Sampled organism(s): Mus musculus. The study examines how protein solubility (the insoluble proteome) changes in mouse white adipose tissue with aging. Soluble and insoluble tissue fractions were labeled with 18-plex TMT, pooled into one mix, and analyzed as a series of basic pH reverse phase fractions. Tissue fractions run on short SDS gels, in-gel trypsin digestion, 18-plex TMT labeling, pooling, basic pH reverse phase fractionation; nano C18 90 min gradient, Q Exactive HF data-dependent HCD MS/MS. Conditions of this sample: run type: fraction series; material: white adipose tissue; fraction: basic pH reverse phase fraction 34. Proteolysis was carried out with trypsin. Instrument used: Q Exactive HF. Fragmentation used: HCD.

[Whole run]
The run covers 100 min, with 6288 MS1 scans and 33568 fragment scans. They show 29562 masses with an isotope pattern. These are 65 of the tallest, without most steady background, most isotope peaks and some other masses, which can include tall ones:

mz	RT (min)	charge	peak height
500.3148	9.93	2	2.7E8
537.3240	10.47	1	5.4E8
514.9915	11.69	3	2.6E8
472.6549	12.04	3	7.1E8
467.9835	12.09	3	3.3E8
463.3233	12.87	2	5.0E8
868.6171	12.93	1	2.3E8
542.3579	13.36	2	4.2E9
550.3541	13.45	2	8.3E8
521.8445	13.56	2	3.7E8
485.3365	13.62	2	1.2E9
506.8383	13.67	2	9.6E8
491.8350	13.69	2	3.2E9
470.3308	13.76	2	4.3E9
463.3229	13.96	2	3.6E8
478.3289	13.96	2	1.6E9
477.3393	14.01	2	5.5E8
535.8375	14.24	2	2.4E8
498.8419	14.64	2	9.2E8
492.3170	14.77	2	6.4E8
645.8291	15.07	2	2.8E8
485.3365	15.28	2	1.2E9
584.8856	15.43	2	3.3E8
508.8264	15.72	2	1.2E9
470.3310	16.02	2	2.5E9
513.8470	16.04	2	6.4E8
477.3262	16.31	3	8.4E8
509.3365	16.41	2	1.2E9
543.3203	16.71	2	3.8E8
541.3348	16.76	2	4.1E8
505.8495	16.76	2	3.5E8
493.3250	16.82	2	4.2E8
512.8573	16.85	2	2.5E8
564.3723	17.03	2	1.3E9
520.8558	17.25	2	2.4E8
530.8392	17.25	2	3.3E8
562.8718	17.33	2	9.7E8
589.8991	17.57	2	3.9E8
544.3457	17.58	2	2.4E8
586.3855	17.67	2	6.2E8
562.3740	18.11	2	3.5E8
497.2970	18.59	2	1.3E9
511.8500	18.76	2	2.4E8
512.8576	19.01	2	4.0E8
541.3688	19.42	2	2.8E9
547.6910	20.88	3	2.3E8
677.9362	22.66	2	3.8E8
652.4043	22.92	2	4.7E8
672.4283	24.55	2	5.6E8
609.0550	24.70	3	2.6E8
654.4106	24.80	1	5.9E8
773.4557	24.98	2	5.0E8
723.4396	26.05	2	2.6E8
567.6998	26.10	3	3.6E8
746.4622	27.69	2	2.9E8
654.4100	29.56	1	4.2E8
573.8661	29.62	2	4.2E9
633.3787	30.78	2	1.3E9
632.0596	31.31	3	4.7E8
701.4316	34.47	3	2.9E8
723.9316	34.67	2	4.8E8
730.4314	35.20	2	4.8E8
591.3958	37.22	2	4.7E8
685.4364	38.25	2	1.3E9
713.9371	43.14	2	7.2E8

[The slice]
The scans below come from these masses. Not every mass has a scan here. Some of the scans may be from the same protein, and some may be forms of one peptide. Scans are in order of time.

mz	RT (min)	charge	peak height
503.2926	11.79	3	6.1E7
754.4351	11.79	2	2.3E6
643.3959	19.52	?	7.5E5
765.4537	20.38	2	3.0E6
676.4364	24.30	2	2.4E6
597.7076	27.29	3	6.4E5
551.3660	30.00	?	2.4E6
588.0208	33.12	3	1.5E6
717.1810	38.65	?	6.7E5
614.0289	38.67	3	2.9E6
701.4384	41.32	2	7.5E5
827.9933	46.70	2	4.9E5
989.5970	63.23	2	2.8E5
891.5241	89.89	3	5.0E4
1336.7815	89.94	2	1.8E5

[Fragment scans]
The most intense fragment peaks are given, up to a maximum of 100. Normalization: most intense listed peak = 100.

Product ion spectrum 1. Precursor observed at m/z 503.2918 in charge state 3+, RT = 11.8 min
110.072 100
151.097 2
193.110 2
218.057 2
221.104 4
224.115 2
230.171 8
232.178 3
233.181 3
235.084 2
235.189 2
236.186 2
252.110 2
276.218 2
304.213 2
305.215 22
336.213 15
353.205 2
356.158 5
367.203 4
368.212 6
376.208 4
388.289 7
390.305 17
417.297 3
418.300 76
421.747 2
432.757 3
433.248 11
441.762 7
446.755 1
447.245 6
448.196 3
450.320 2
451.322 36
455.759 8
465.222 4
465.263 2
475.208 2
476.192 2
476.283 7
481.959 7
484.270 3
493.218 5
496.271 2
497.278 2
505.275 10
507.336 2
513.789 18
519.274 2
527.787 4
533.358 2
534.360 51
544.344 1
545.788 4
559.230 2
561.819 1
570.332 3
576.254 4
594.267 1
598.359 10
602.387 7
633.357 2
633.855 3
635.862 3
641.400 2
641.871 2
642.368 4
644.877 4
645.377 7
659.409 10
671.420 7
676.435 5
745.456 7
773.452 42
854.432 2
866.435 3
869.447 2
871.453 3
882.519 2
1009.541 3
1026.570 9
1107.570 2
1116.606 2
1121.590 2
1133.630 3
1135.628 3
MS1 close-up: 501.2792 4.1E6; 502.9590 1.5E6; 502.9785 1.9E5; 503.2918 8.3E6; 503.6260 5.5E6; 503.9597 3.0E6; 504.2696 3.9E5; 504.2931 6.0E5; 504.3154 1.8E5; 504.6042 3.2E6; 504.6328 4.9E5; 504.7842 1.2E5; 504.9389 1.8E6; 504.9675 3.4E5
Annotated peaks: 451.32 -> y1+ | 598.36 -> y2+ | 368.21 -> y3++ | 545.79 -> y7++ | 418.30 -> b1+ | 602.39 -> b3+ | 659.41 -> b4+ | 773.45 -> b5+ | 455.76 -> b6++ | 534.36 -> y2-CH4SO+ | 671.42 -> y3-CH4SO+ | 336.21 -> y3-CH4SO++ | 1026.57 -> y7-CH4SO+ | 513.79 -> y7-CH4SO++ | 641.40 -> b4-H2O+ | 446.76 -> b6-H2O++ | 447.25 -> b6-NH3++ | 390.31 -> a1+ | 745.46 -> a5+ | 481.96 -> precursor-CH4SO+++ | 224.12 -> int(NH-CO) | 252.11 -> int(NH) | 356.16 -> int(PSGN) | 493.22 -> int(PSGNH) | 110.07 -> immonium H | 305.22 -> tag ion
Rank 1: (tmtpro)-LPSGNHM(ox)K(tmtpro) (high)
From: Cell surface glycoprotein MUC18 (Mcam, Q8R2Y2)

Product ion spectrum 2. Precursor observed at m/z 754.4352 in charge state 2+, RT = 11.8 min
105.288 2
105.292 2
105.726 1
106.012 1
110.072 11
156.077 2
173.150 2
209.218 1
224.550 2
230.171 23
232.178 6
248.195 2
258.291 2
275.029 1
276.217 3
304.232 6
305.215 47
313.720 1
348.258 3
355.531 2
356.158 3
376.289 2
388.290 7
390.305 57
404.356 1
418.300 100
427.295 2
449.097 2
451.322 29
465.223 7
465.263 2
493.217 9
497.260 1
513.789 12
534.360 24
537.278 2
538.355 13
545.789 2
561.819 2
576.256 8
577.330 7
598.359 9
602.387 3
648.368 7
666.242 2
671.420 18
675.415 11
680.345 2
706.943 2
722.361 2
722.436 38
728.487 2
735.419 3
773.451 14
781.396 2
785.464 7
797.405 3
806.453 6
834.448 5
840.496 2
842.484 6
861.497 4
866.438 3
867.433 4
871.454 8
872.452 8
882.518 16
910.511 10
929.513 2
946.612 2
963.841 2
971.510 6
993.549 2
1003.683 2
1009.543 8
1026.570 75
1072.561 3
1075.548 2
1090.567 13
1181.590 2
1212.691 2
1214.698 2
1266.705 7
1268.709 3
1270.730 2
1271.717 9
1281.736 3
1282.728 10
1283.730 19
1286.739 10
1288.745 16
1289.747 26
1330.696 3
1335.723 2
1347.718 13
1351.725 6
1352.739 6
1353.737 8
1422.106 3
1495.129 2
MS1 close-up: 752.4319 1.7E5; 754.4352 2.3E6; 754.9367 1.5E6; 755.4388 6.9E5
The same neutral mass as scan 1, at another charge and at about the same time. The peaks in common include scan 1's b1+, b3+, b5+, y1+, y2+ and y7++.
Annotated peaks: 451.32 -> y1+ | 598.36 -> y2+ | 735.42 -> y3+ | 497.26 -> y6++ | 1090.57 -> y7+ | 545.79 -> y7++ | 418.30 -> b1+ | 602.39 -> b3+ | 773.45 -> b5+ | 910.51 -> b6+ | 534.36 -> y2-CH4SO+ | 671.42 -> y3-CH4SO+ | 785.46 -> y4-CH4SO+ | 842.48 -> y5-CH4SO+ | 929.51 -> y6-CH4SO+ | 465.26 -> y6-CH4SO++ | 1026.57 -> y7-CH4SO+ | 1072.56 -> y7-H2O+ | 513.79 -> y7-CH4SO++ | 537.28 -> y7-NH3++ | 993.55 -> b7-CH4SO+ | 390.31 -> a1+ | 882.52 -> a6+ | 722.44 -> precursor-CH4SO++ | 356.16 -> int(PSGN) | 493.22 -> int(PSGNH) | 110.07 -> immonium H | 305.22 -> tag ion
Rank 1: (tmtpro)-LPSGNHM(ox)K(tmtpro) (high)
From: Cell surface glycoprotein MUC18 (Mcam, Q8R2Y2)

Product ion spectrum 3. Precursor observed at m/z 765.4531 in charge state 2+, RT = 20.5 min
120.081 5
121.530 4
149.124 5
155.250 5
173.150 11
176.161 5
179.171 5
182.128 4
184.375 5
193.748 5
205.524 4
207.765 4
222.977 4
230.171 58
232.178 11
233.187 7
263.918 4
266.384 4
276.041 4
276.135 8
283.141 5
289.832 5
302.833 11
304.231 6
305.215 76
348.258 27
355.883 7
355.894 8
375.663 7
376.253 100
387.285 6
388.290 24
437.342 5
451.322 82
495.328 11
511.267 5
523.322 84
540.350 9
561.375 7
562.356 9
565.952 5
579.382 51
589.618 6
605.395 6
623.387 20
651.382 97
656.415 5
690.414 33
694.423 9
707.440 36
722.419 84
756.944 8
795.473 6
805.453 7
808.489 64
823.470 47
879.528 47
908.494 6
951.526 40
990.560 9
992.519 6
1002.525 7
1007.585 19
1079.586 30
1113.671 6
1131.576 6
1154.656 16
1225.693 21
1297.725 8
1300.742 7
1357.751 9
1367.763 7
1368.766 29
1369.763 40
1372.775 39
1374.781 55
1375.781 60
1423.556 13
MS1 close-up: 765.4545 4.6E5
Annotated peaks: 451.32 -> y1+ | 579.38 -> y2+ | 707.44 -> y3+ | 808.49 -> y4+ | 879.53 -> y5+ | 1007.59 -> y6+ | 1154.66 -> y7+ | 376.25 -> b1+ | 523.32 -> b2+ | 651.38 -> b3+ | 722.42 -> b4+ | 823.47 -> b5+ | 951.53 -> b6+ | 1079.59 -> b7+ | 561.38 -> y2-H2O+ | 562.36 -> y2-NH3+ | 690.41 -> y3-NH3+ | 990.56 -> y6-NH3+ | 805.45 -> b5-H2O+ | 348.26 -> a1+ | 495.33 -> a2+ | 623.39 -> a3+ | 694.42 -> a4+ | 795.47 -> a5+ | 756.94 -> precursor-NH3++ | 276.14 -> int(FQ) | 120.08 -> immonium F | 305.22 -> tag ion
Rank 1: (tmtpro)-AFQATQQK(tmtpro) (high)
From: Histone-lysine N-methyltransferase SETD7 (Setd7, Q8VHL1)

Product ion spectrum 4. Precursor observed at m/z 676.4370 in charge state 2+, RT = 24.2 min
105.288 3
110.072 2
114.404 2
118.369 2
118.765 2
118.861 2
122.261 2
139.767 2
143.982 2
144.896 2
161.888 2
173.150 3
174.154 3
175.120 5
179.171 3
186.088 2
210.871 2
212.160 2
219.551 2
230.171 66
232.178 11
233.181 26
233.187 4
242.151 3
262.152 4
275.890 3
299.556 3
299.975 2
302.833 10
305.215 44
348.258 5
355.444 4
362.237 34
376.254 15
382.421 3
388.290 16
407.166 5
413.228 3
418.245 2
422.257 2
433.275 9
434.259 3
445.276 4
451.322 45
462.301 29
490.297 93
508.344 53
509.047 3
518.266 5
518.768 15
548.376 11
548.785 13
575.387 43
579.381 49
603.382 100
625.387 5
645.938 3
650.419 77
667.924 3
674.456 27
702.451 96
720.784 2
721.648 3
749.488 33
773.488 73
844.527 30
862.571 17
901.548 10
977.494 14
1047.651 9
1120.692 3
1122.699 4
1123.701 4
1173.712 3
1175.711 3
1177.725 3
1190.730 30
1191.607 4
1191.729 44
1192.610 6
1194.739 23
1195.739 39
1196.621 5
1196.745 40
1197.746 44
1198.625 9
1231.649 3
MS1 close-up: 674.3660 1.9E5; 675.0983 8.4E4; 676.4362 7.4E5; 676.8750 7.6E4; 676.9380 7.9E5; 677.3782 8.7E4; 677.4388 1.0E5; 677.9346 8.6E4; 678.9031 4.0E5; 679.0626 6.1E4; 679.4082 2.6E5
Annotated peaks: 451.32 -> y1+ | 508.34 -> y2+ | 579.38 -> y3+ | 650.42 -> y4+ | 749.49 -> y5+ | 862.57 -> y6+ | 362.24 -> b1+ | 490.30 -> b2+ | 603.38 -> b3+ | 702.45 -> b4+ | 773.49 -> b5+ | 844.53 -> b6+ | 901.55 -> b7+ | 462.30 -> a2+ | 575.39 -> a3+ | 674.46 -> a4+ | 667.92 -> precursor-NH3++ | 242.15 -> int(QL) | 305.22 -> tag ion
Rank 1: (tmtpro)-GQLVAAGK(tmtpro) (high)
From: CD109 antigen (Cd109, Q8R422)

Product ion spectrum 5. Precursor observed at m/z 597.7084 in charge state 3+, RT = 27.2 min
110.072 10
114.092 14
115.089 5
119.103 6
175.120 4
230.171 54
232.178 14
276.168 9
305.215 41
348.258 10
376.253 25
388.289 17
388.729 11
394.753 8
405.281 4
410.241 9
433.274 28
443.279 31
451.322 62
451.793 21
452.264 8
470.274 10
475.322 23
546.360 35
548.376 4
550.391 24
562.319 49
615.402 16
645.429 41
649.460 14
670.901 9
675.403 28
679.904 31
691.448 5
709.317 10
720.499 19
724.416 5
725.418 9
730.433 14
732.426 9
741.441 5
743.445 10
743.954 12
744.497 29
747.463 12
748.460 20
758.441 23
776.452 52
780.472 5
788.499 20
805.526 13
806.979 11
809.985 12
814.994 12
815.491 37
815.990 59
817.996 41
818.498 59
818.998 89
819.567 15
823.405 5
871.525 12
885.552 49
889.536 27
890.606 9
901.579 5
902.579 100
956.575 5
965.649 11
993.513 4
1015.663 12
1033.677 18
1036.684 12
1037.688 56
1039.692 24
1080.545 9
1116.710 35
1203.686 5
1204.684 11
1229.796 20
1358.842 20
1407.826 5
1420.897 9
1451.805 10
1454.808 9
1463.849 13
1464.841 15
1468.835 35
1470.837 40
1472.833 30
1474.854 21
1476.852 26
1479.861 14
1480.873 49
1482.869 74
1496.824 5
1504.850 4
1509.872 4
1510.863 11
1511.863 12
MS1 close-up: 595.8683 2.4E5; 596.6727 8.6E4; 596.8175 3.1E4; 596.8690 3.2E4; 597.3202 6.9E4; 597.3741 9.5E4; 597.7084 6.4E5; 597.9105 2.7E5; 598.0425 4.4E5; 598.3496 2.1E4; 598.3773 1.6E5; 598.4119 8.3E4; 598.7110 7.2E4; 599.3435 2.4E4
Annotated peaks: 451.32 -> y1+ | 805.53 -> y4+ | 902.58 -> y5+ | 451.79 -> y5++ | 1015.66 -> y6+ | 1116.71 -> y7+ | 1229.80 -> y8+ | 615.40 -> y8++ | 1358.84 -> y9+ | 433.27 -> b1+ | 562.32 -> b2+ | 675.40 -> b3+ | 776.45 -> b4+ | 889.54 -> b5+ | 670.90 -> b9++ | 691.45 -> y3-NH3+ | 788.50 -> y4-NH3+ | 394.75 -> y4-NH3++ | 885.55 -> y5-NH3+ | 443.28 -> y5-NH3++ | 758.44 -> b4-H2O+ | 871.53 -> b5-H2O+ | 405.28 -> a1+ | 748.46 -> a4+ | 452.26 -> int(PPTR) | 305.22 -> tag ion
Rank 1: (tmtpro)-QEITLPPTRK(tmtpro) (high)
From: Cell surface glycoprotein MUC18 (Mcam, Q8R2Y2)

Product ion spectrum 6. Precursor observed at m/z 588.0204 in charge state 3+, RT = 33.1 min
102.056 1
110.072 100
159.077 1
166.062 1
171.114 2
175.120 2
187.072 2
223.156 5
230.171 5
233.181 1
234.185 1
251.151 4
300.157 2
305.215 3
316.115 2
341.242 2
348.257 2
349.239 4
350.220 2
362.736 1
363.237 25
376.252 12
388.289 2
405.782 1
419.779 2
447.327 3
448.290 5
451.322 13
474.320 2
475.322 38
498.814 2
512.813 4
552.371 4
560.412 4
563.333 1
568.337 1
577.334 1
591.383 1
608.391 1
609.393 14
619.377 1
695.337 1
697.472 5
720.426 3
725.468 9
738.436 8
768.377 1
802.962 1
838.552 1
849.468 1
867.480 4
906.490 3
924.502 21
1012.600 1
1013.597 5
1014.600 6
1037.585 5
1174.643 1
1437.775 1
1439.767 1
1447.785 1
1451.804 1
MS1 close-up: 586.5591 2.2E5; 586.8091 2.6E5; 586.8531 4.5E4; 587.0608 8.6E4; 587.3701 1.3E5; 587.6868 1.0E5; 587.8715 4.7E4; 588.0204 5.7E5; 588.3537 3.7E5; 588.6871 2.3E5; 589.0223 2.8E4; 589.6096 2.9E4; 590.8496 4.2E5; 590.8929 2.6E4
Annotated peaks: 451.32 -> y1+ | 552.37 -> y2+ | 609.39 -> y3+ | 738.44 -> y4+ | 867.48 -> y5+ | 924.50 -> y6+ | 1037.59 -> y7+ | 1174.64 -> y8+ | 376.25 -> b1+ | 475.32 -> b2+ | 725.47 -> b4+ | 363.24 -> b4++ | 838.55 -> b5+ | 419.78 -> b5++ | 448.29 -> b6++ | 512.81 -> b7++ | 577.33 -> b8++ | 591.38 -> y3-H2O+ | 720.43 -> y4-H2O+ | 849.47 -> y5-H2O+ | 906.49 -> y6-H2O+ | 348.26 -> a1+ | 447.33 -> a2+ | 560.41 -> a3+ | 697.47 -> a4+ | 159.08 -> int(GT) | 171.11 -> int(IG) | 187.07 -> int(GE) | 223.16 -> int(LH-CO) | 251.15 -> int(LH) | 300.16 -> int(IGE) | 316.12 -> int(GEE) | 350.22 -> int(VLH) | 102.06 -> immonium E | 110.07 -> immonium H | 305.22 -> tag ion
Rank 1: (tmtpro)-AVLHIGEEGTK(tmtpro) (high)
From: Thyroxine-binding globulin (Serpina7, P61939)

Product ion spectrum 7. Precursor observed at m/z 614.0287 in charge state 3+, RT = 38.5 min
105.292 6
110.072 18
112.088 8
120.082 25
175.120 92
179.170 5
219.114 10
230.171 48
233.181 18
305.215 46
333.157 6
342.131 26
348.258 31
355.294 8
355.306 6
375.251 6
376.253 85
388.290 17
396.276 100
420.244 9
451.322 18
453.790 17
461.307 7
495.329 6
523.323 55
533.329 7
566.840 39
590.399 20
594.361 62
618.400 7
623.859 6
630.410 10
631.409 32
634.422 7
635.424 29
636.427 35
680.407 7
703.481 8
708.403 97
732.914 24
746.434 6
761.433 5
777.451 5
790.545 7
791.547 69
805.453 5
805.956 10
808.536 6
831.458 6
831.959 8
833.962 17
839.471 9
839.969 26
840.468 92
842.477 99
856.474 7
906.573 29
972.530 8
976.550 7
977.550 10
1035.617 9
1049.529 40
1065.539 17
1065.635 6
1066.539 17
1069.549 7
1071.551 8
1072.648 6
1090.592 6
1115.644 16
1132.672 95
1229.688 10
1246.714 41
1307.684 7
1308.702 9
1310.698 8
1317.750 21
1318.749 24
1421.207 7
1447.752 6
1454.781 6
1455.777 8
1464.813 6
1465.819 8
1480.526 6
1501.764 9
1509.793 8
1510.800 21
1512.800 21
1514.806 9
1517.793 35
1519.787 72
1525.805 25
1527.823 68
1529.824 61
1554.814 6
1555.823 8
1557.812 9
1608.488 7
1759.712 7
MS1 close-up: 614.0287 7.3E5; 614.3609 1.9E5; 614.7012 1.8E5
Annotated peaks: 175.12 -> y1+ | 791.55 -> y4+ | 396.28 -> y4++ | 906.57 -> y5+ | 453.79 -> y5++ | 1035.62 -> y6+ | 1132.67 -> y7+ | 566.84 -> y7++ | 1246.71 -> y8+ | 623.86 -> y8++ | 1317.75 -> y9+ | 1464.81 -> y10+ | 732.91 -> y10++ | 376.25 -> b1+ | 523.32 -> b2+ | 594.36 -> b3+ | 708.40 -> b4+ | 805.45 -> b5+ | 1049.53 -> b7+ | 590.40 -> y2-NH3+ | 703.48 -> y3-NH3+ | 1115.64 -> y7-NH3+ | 1229.69 -> y8-NH3+ | 348.26 -> a1+ | 495.33 -> a2+ | 680.41 -> a4+ | 219.11 -> int(FA) | 333.16 -> int(FAN) | 342.13 -> int(PED) | 112.09 -> immonium R-NH3 | 120.08 -> immonium F | 305.22 -> tag ion | 1318.75 -> y9+ 13C | 1465.82 -> y10+ 13C
Rank 1: (tmtpro)-AFANPEDALK(tmtpro)R (high)
From: Prostaglandin E synthase (Ptges, Q9JM51)

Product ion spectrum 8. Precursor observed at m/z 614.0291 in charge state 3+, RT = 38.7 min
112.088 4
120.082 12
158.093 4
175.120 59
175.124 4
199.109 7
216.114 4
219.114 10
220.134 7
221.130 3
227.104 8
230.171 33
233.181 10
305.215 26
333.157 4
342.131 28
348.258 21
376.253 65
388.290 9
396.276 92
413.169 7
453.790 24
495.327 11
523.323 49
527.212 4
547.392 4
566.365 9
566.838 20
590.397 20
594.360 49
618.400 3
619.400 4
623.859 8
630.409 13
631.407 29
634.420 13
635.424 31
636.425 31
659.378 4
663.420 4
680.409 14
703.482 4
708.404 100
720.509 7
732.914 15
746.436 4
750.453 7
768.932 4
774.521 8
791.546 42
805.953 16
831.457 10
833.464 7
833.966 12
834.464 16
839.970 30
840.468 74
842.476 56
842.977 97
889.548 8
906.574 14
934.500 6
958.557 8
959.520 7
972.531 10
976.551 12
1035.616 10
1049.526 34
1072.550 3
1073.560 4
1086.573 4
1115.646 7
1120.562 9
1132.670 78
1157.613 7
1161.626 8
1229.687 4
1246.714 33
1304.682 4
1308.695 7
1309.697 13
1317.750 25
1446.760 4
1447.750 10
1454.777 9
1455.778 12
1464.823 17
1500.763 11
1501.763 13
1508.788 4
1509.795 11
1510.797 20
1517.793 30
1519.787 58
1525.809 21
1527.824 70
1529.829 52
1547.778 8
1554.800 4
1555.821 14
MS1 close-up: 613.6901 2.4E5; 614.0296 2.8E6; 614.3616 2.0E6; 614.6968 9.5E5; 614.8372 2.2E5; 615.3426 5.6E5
The same precursor as scan 7 and at about the same time. The peaks in common include that scan's y6+, y7+, y7++, y8+, y8++, y9+, y10+ and y10++.
Annotated peaks: 175.12 -> y1+ | 720.51 -> y3+ | 791.55 -> y4+ | 396.28 -> y4++ | 906.57 -> y5+ | 453.79 -> y5++ | 1035.62 -> y6+ | 1132.67 -> y7+ | 566.84 -> y7++ | 1246.71 -> y8+ | 623.86 -> y8++ | 1317.75 -> y9+ | 659.38 -> y9++ | 1464.82 -> y10+ | 732.91 -> y10++ | 376.25 -> b1+ | 523.32 -> b2+ | 594.36 -> b3+ | 708.40 -> b4+ | 934.50 -> b6+ | 1049.53 -> b7+ | 1120.56 -> b8+ | 158.09 -> y1-NH3+ | 590.40 -> y2-NH3+ | 703.48 -> y3-NH3+ | 774.52 -> y4-NH3+ | 889.55 -> y5-NH3+ | 1115.65 -> y7-NH3+ | 1229.69 -> y8-NH3+ | 348.26 -> a1+ | 495.33 -> a2+ | 566.37 -> a3+ | 680.41 -> a4+ | 199.11 -> int(PE-CO) | 219.11 -> int(FA) | 227.10 -> int(PE) | 333.16 -> int(FAN) | 342.13 -> int(PED) | 413.17 -> int(PEDA) | 958.56 -> int(PEDALK(tmtpro)) | 112.09 -> immonium R-NH3 | 120.08 -> immonium F | 305.22 -> tag ion
Rank 1: (tmtpro)-AFANPEDALK(tmtpro)R (high)
From: Prostaglandin E synthase (Ptges, Q9JM51)

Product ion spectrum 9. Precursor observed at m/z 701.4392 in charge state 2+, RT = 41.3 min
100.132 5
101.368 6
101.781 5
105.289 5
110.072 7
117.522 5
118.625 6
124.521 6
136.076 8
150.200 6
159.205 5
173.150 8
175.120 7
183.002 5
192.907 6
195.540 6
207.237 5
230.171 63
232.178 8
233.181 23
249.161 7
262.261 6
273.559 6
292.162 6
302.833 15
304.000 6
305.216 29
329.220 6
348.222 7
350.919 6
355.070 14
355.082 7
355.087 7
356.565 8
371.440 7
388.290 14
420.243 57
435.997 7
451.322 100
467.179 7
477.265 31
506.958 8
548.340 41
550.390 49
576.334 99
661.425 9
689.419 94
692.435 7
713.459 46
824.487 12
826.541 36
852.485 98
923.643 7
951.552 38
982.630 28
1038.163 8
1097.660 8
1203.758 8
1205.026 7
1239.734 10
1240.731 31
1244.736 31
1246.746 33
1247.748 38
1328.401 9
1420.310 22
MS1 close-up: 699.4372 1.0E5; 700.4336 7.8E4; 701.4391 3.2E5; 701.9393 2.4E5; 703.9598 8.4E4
Annotated peaks: 451.32 -> y1+ | 550.39 -> y2+ | 713.46 -> y3+ | 826.54 -> y4+ | 982.63 -> y6+ | 420.24 -> b1+ | 477.27 -> b2+ | 576.33 -> b3+ | 689.42 -> b4+ | 852.49 -> b5+ | 951.55 -> b6+ | 548.34 -> a3+ | 661.43 -> a4+ | 824.49 -> a5+ | 692.44 -> precursor-H2O++ | 136.08 -> immonium Y | 305.22 -> tag ion
Rank 1: (tmtpro)-DGVLYVK(tmtpro) (high)
From: Anaphase-promoting complex subunit 1 (Anapc1, P53995)

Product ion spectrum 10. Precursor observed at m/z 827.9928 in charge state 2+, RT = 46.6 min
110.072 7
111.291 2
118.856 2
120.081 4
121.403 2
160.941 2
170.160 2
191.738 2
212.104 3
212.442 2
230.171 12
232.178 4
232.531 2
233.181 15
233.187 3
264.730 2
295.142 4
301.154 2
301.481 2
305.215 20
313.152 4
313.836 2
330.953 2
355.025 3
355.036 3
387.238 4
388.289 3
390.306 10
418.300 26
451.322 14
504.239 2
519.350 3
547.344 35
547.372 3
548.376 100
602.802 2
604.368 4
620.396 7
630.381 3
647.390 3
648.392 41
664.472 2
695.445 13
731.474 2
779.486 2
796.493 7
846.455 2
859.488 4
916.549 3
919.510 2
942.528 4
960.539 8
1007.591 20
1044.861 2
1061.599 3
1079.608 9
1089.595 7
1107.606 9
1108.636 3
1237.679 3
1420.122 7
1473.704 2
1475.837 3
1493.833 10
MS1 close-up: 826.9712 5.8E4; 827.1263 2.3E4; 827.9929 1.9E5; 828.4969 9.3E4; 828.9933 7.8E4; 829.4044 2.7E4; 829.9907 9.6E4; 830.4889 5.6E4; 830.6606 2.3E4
Annotated peaks: 451.32 -> y1+ | 548.38 -> y2+ | 695.45 -> y3+ | 796.49 -> y4+ | 1007.59 -> y6+ | 1108.64 -> y7+ | 1237.68 -> y8+ | 418.30 -> b1+ | 547.34 -> b2+ | 648.39 -> b3+ | 859.49 -> b5+ | 960.54 -> b6+ | 1107.61 -> b7+ | 630.38 -> b3-H2O+ | 942.53 -> b6-H2O+ | 1089.60 -> b7-H2O+ | 390.31 -> a1+ | 519.35 -> a2+ | 620.40 -> a3+ | 1079.61 -> a7+ | 212.10 -> int(PN) | 295.14 -> int(TPN-H2O) | 313.15 -> int(TPN) | 120.08 -> immonium F | 305.22 -> tag ion
Rank 1: (tmtpro)-LETPNTFPK(tmtpro) (high)
From: Nucleolar and coiled-body phosphoprotein 1 (Nolc1, E9Q5C9)

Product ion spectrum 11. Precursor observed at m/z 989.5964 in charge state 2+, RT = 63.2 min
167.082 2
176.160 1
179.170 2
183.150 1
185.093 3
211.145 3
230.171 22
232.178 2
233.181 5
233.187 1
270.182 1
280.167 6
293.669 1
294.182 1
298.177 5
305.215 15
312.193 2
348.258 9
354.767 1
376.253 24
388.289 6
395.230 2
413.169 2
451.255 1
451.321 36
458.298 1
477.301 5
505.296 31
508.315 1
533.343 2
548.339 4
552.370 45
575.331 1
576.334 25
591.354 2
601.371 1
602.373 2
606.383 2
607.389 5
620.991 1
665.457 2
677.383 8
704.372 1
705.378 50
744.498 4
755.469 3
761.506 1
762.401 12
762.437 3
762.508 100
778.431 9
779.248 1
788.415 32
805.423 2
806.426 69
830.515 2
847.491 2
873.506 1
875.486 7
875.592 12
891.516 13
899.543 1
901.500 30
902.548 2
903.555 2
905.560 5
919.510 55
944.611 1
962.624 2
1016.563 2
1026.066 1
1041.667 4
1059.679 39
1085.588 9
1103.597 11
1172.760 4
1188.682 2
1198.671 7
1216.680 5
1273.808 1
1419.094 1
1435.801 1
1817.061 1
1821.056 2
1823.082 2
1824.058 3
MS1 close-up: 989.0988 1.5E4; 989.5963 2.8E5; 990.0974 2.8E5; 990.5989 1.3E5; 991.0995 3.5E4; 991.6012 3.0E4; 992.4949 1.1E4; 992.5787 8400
Annotated peaks: 451.32 -> y1+ | 552.37 -> y2+ | 665.46 -> y3+ | 762.51 -> y4+ | 875.59 -> y5+ | 962.62 -> y6+ | 1059.68 -> y7+ | 1172.76 -> y8+ | 1273.81 -> y9+ | 376.25 -> b1+ | 505.30 -> b2+ | 576.33 -> b3+ | 705.38 -> b4+ | 806.43 -> b5+ | 919.51 -> b6+ | 1016.56 -> b7+ | 1103.60 -> b8+ | 1216.68 -> b9+ | 744.50 -> y4-H2O+ | 944.61 -> y6-H2O+ | 1041.67 -> y7-H2O+ | 788.42 -> b5-H2O+ | 901.50 -> b6-H2O+ | 1085.59 -> b8-H2O+ | 1198.67 -> b9-H2O+ | 348.26 -> a1+ | 477.30 -> a2+ | 548.34 -> a3+ | 677.38 -> a4+ | 778.43 -> a5+ | 891.52 -> a6+ | 1188.68 -> a9+ | 167.08 -> int(PS-H2O) | 183.15 -> int(LP-CO) | 185.09 -> int(PS) | 211.15 -> int(LP) | 280.17 -> int(LPS-H2O) | 294.18 -> int(TLP-H2O) | 298.18 -> int(LPS) | 312.19 -> int(TLP) | 395.23 -> int(PSLP) | 508.32 -> int(PSLPI) | 305.22 -> tag ion
Rank 1: (tmtpro)-AEAETLPSLPITK(tmtpro) (high)
From: Bifunctional 3'-phosphoadenosine 5'-phosphosulfate synthase 2 (Papss2, O88428)

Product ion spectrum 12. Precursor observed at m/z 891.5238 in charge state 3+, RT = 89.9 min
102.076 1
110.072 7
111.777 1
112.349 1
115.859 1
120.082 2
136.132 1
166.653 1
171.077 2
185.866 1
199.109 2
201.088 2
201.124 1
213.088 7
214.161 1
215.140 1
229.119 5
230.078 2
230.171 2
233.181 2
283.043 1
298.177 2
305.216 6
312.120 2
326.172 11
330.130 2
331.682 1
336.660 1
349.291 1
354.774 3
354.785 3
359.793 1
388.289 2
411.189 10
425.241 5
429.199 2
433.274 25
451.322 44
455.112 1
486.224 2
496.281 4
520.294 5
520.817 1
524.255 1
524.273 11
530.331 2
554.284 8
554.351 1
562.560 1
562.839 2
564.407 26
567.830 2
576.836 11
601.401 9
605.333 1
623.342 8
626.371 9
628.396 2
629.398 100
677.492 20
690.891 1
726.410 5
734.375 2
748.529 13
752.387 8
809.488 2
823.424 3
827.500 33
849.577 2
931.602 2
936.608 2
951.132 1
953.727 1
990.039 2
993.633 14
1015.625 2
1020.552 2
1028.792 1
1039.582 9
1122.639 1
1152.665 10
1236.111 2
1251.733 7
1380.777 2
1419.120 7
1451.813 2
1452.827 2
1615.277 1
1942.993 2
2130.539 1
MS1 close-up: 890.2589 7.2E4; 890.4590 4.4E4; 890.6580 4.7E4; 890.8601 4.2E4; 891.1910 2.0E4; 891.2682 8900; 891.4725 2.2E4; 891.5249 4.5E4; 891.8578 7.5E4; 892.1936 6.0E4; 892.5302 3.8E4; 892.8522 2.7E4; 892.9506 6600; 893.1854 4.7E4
Annotated peaks: 451.32 -> y1+ | 564.41 -> y2+ | 677.49 -> y3+ | 748.53 -> y4+ | 849.58 -> y5+ | 936.61 -> y6+ | 993.63 -> y7+ | 433.27 -> b1+ | 530.33 -> b2+ | 629.40 -> b3+ | 827.50 -> b5+ | 1039.58 -> b7+ | 1152.67 -> b8+ | 1251.73 -> b9+ | 1380.78 -> b10+ | 1451.81 -> b11+ | 809.49 -> b5-H2O+ | 601.40 -> a3+ | 199.11 -> int(PT) | 201.09 -> int(EA) | 201.12 -> int(DL-CO) | 213.09 -> int(PD) | 229.12 -> int(DL) | 298.18 -> int(VPT) | 312.12 -> int(EAE-H2O) | 326.17 -> int(PDL) | 330.13 -> int(EAE) | 411.19 -> int(PTPD) | 425.24 -> int(PDLV) | 429.20 -> int(VEAE) | 524.27 -> int(PTPDL) | 554.28 -> int(PDLVE) | 623.34 -> int(PTPDLV) | 305.22 -> tag ion | 1452.83 -> b11+ 13C
Rank 1: (tmtpro)-QPVPTPDLVEAEVGSTALLK(tmtpro) (high)
From: Cell surface glycoprotein MUC18 (Mcam, Q8R2Y2)

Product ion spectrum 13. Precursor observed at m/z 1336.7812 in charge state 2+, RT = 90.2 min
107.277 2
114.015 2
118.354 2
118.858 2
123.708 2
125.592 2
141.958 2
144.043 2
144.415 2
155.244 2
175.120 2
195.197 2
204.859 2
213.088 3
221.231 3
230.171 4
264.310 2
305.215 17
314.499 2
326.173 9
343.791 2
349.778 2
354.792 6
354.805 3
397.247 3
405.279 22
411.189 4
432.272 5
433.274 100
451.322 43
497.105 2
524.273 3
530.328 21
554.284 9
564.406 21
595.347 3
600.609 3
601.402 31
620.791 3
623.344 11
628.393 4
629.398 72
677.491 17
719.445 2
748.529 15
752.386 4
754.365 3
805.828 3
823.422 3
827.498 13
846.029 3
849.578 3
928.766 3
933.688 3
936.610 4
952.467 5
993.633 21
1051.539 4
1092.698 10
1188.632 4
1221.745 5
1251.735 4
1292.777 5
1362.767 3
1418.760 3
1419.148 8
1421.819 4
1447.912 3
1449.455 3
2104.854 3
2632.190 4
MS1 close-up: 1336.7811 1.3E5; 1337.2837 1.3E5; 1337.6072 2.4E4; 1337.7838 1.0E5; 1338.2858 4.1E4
The same neutral mass as scan 12, in a different charge state and at about the same time. Recurring here: that scan's b9+, y1+, y2+, y3+, y4+, y5+, y6+ and y7+.
Annotated peaks: 451.32 -> y1+ | 564.41 -> y2+ | 677.49 -> y3+ | 748.53 -> y4+ | 849.58 -> y5+ | 936.61 -> y6+ | 993.63 -> y7+ | 1092.70 -> y8+ | 1221.75 -> y9+ | 1292.78 -> y10+ | 1421.82 -> y11+ | 433.27 -> b1+ | 530.33 -> b2+ | 629.40 -> b3+ | 827.50 -> b5+ | 1251.74 -> b9+ | 1362.77 -> b10-H2O+ | 405.28 -> a1+ | 601.40 -> a3+ | 213.09 -> int(PD) | 326.17 -> int(PDL) | 411.19 -> int(PTPD) | 524.27 -> int(PTPDL) | 554.28 -> int(PDLVE) | 623.34 -> int(PTPDLV) | 305.22 -> tag ion
Rank 1: (tmtpro)-QPVPTPDLVEAEVGSTALLK(tmtpro) (high)
From: Cell surface glycoprotein MUC18 (Mcam, Q8R2Y2)

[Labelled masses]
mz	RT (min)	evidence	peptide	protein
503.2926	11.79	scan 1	(tmtpro)-LPSGNHM(ox)K(tmtpro)	Mcam
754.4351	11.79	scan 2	(tmtpro)-LPSGNHM(ox)K(tmtpro)	Mcam
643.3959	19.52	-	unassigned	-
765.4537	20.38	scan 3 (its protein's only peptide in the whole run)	(tmtpro)-AFQATQQK(tmtpro)	Setd7 (rests on one peptide)
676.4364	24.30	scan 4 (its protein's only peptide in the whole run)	(tmtpro)-GQLVAAGK(tmtpro)	Cd109 (rests on one peptide)
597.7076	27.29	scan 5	(tmtpro)-QEITLPPTRK(tmtpro)	Mcam
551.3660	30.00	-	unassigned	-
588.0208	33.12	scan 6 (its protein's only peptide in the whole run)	(tmtpro)-AVLHIGEEGTK(tmtpro)	Serpina7 (rests on one peptide)
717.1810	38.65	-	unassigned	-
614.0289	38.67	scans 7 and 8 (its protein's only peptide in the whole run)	(tmtpro)-AFANPEDALK(tmtpro)R	Ptges (rests on one peptide)
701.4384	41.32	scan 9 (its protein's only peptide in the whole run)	(tmtpro)-DGVLYVK(tmtpro)	Anapc1 (rests on one peptide)
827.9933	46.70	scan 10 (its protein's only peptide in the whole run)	(tmtpro)-LETPNTFPK(tmtpro)	Nolc1 (rests on one peptide)
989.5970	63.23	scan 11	(tmtpro)-AEAETLPSLPITK(tmtpro)	Papss2
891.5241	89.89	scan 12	(tmtpro)-QPVPTPDLVEAEVGSTALLK(tmtpro)	Mcam
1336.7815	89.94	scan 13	(tmtpro)-QPVPTPDLVEAEVGSTALLK(tmtpro)	Mcam

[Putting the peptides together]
- Scans 1, 2, 5, 12 and 13: 3 peptides of Cell surface glycoprotein MUC18 (Mcam, Q8R2Y2). These scans cover residues 30-49, 231-238 and 598-607 of its 648 residues.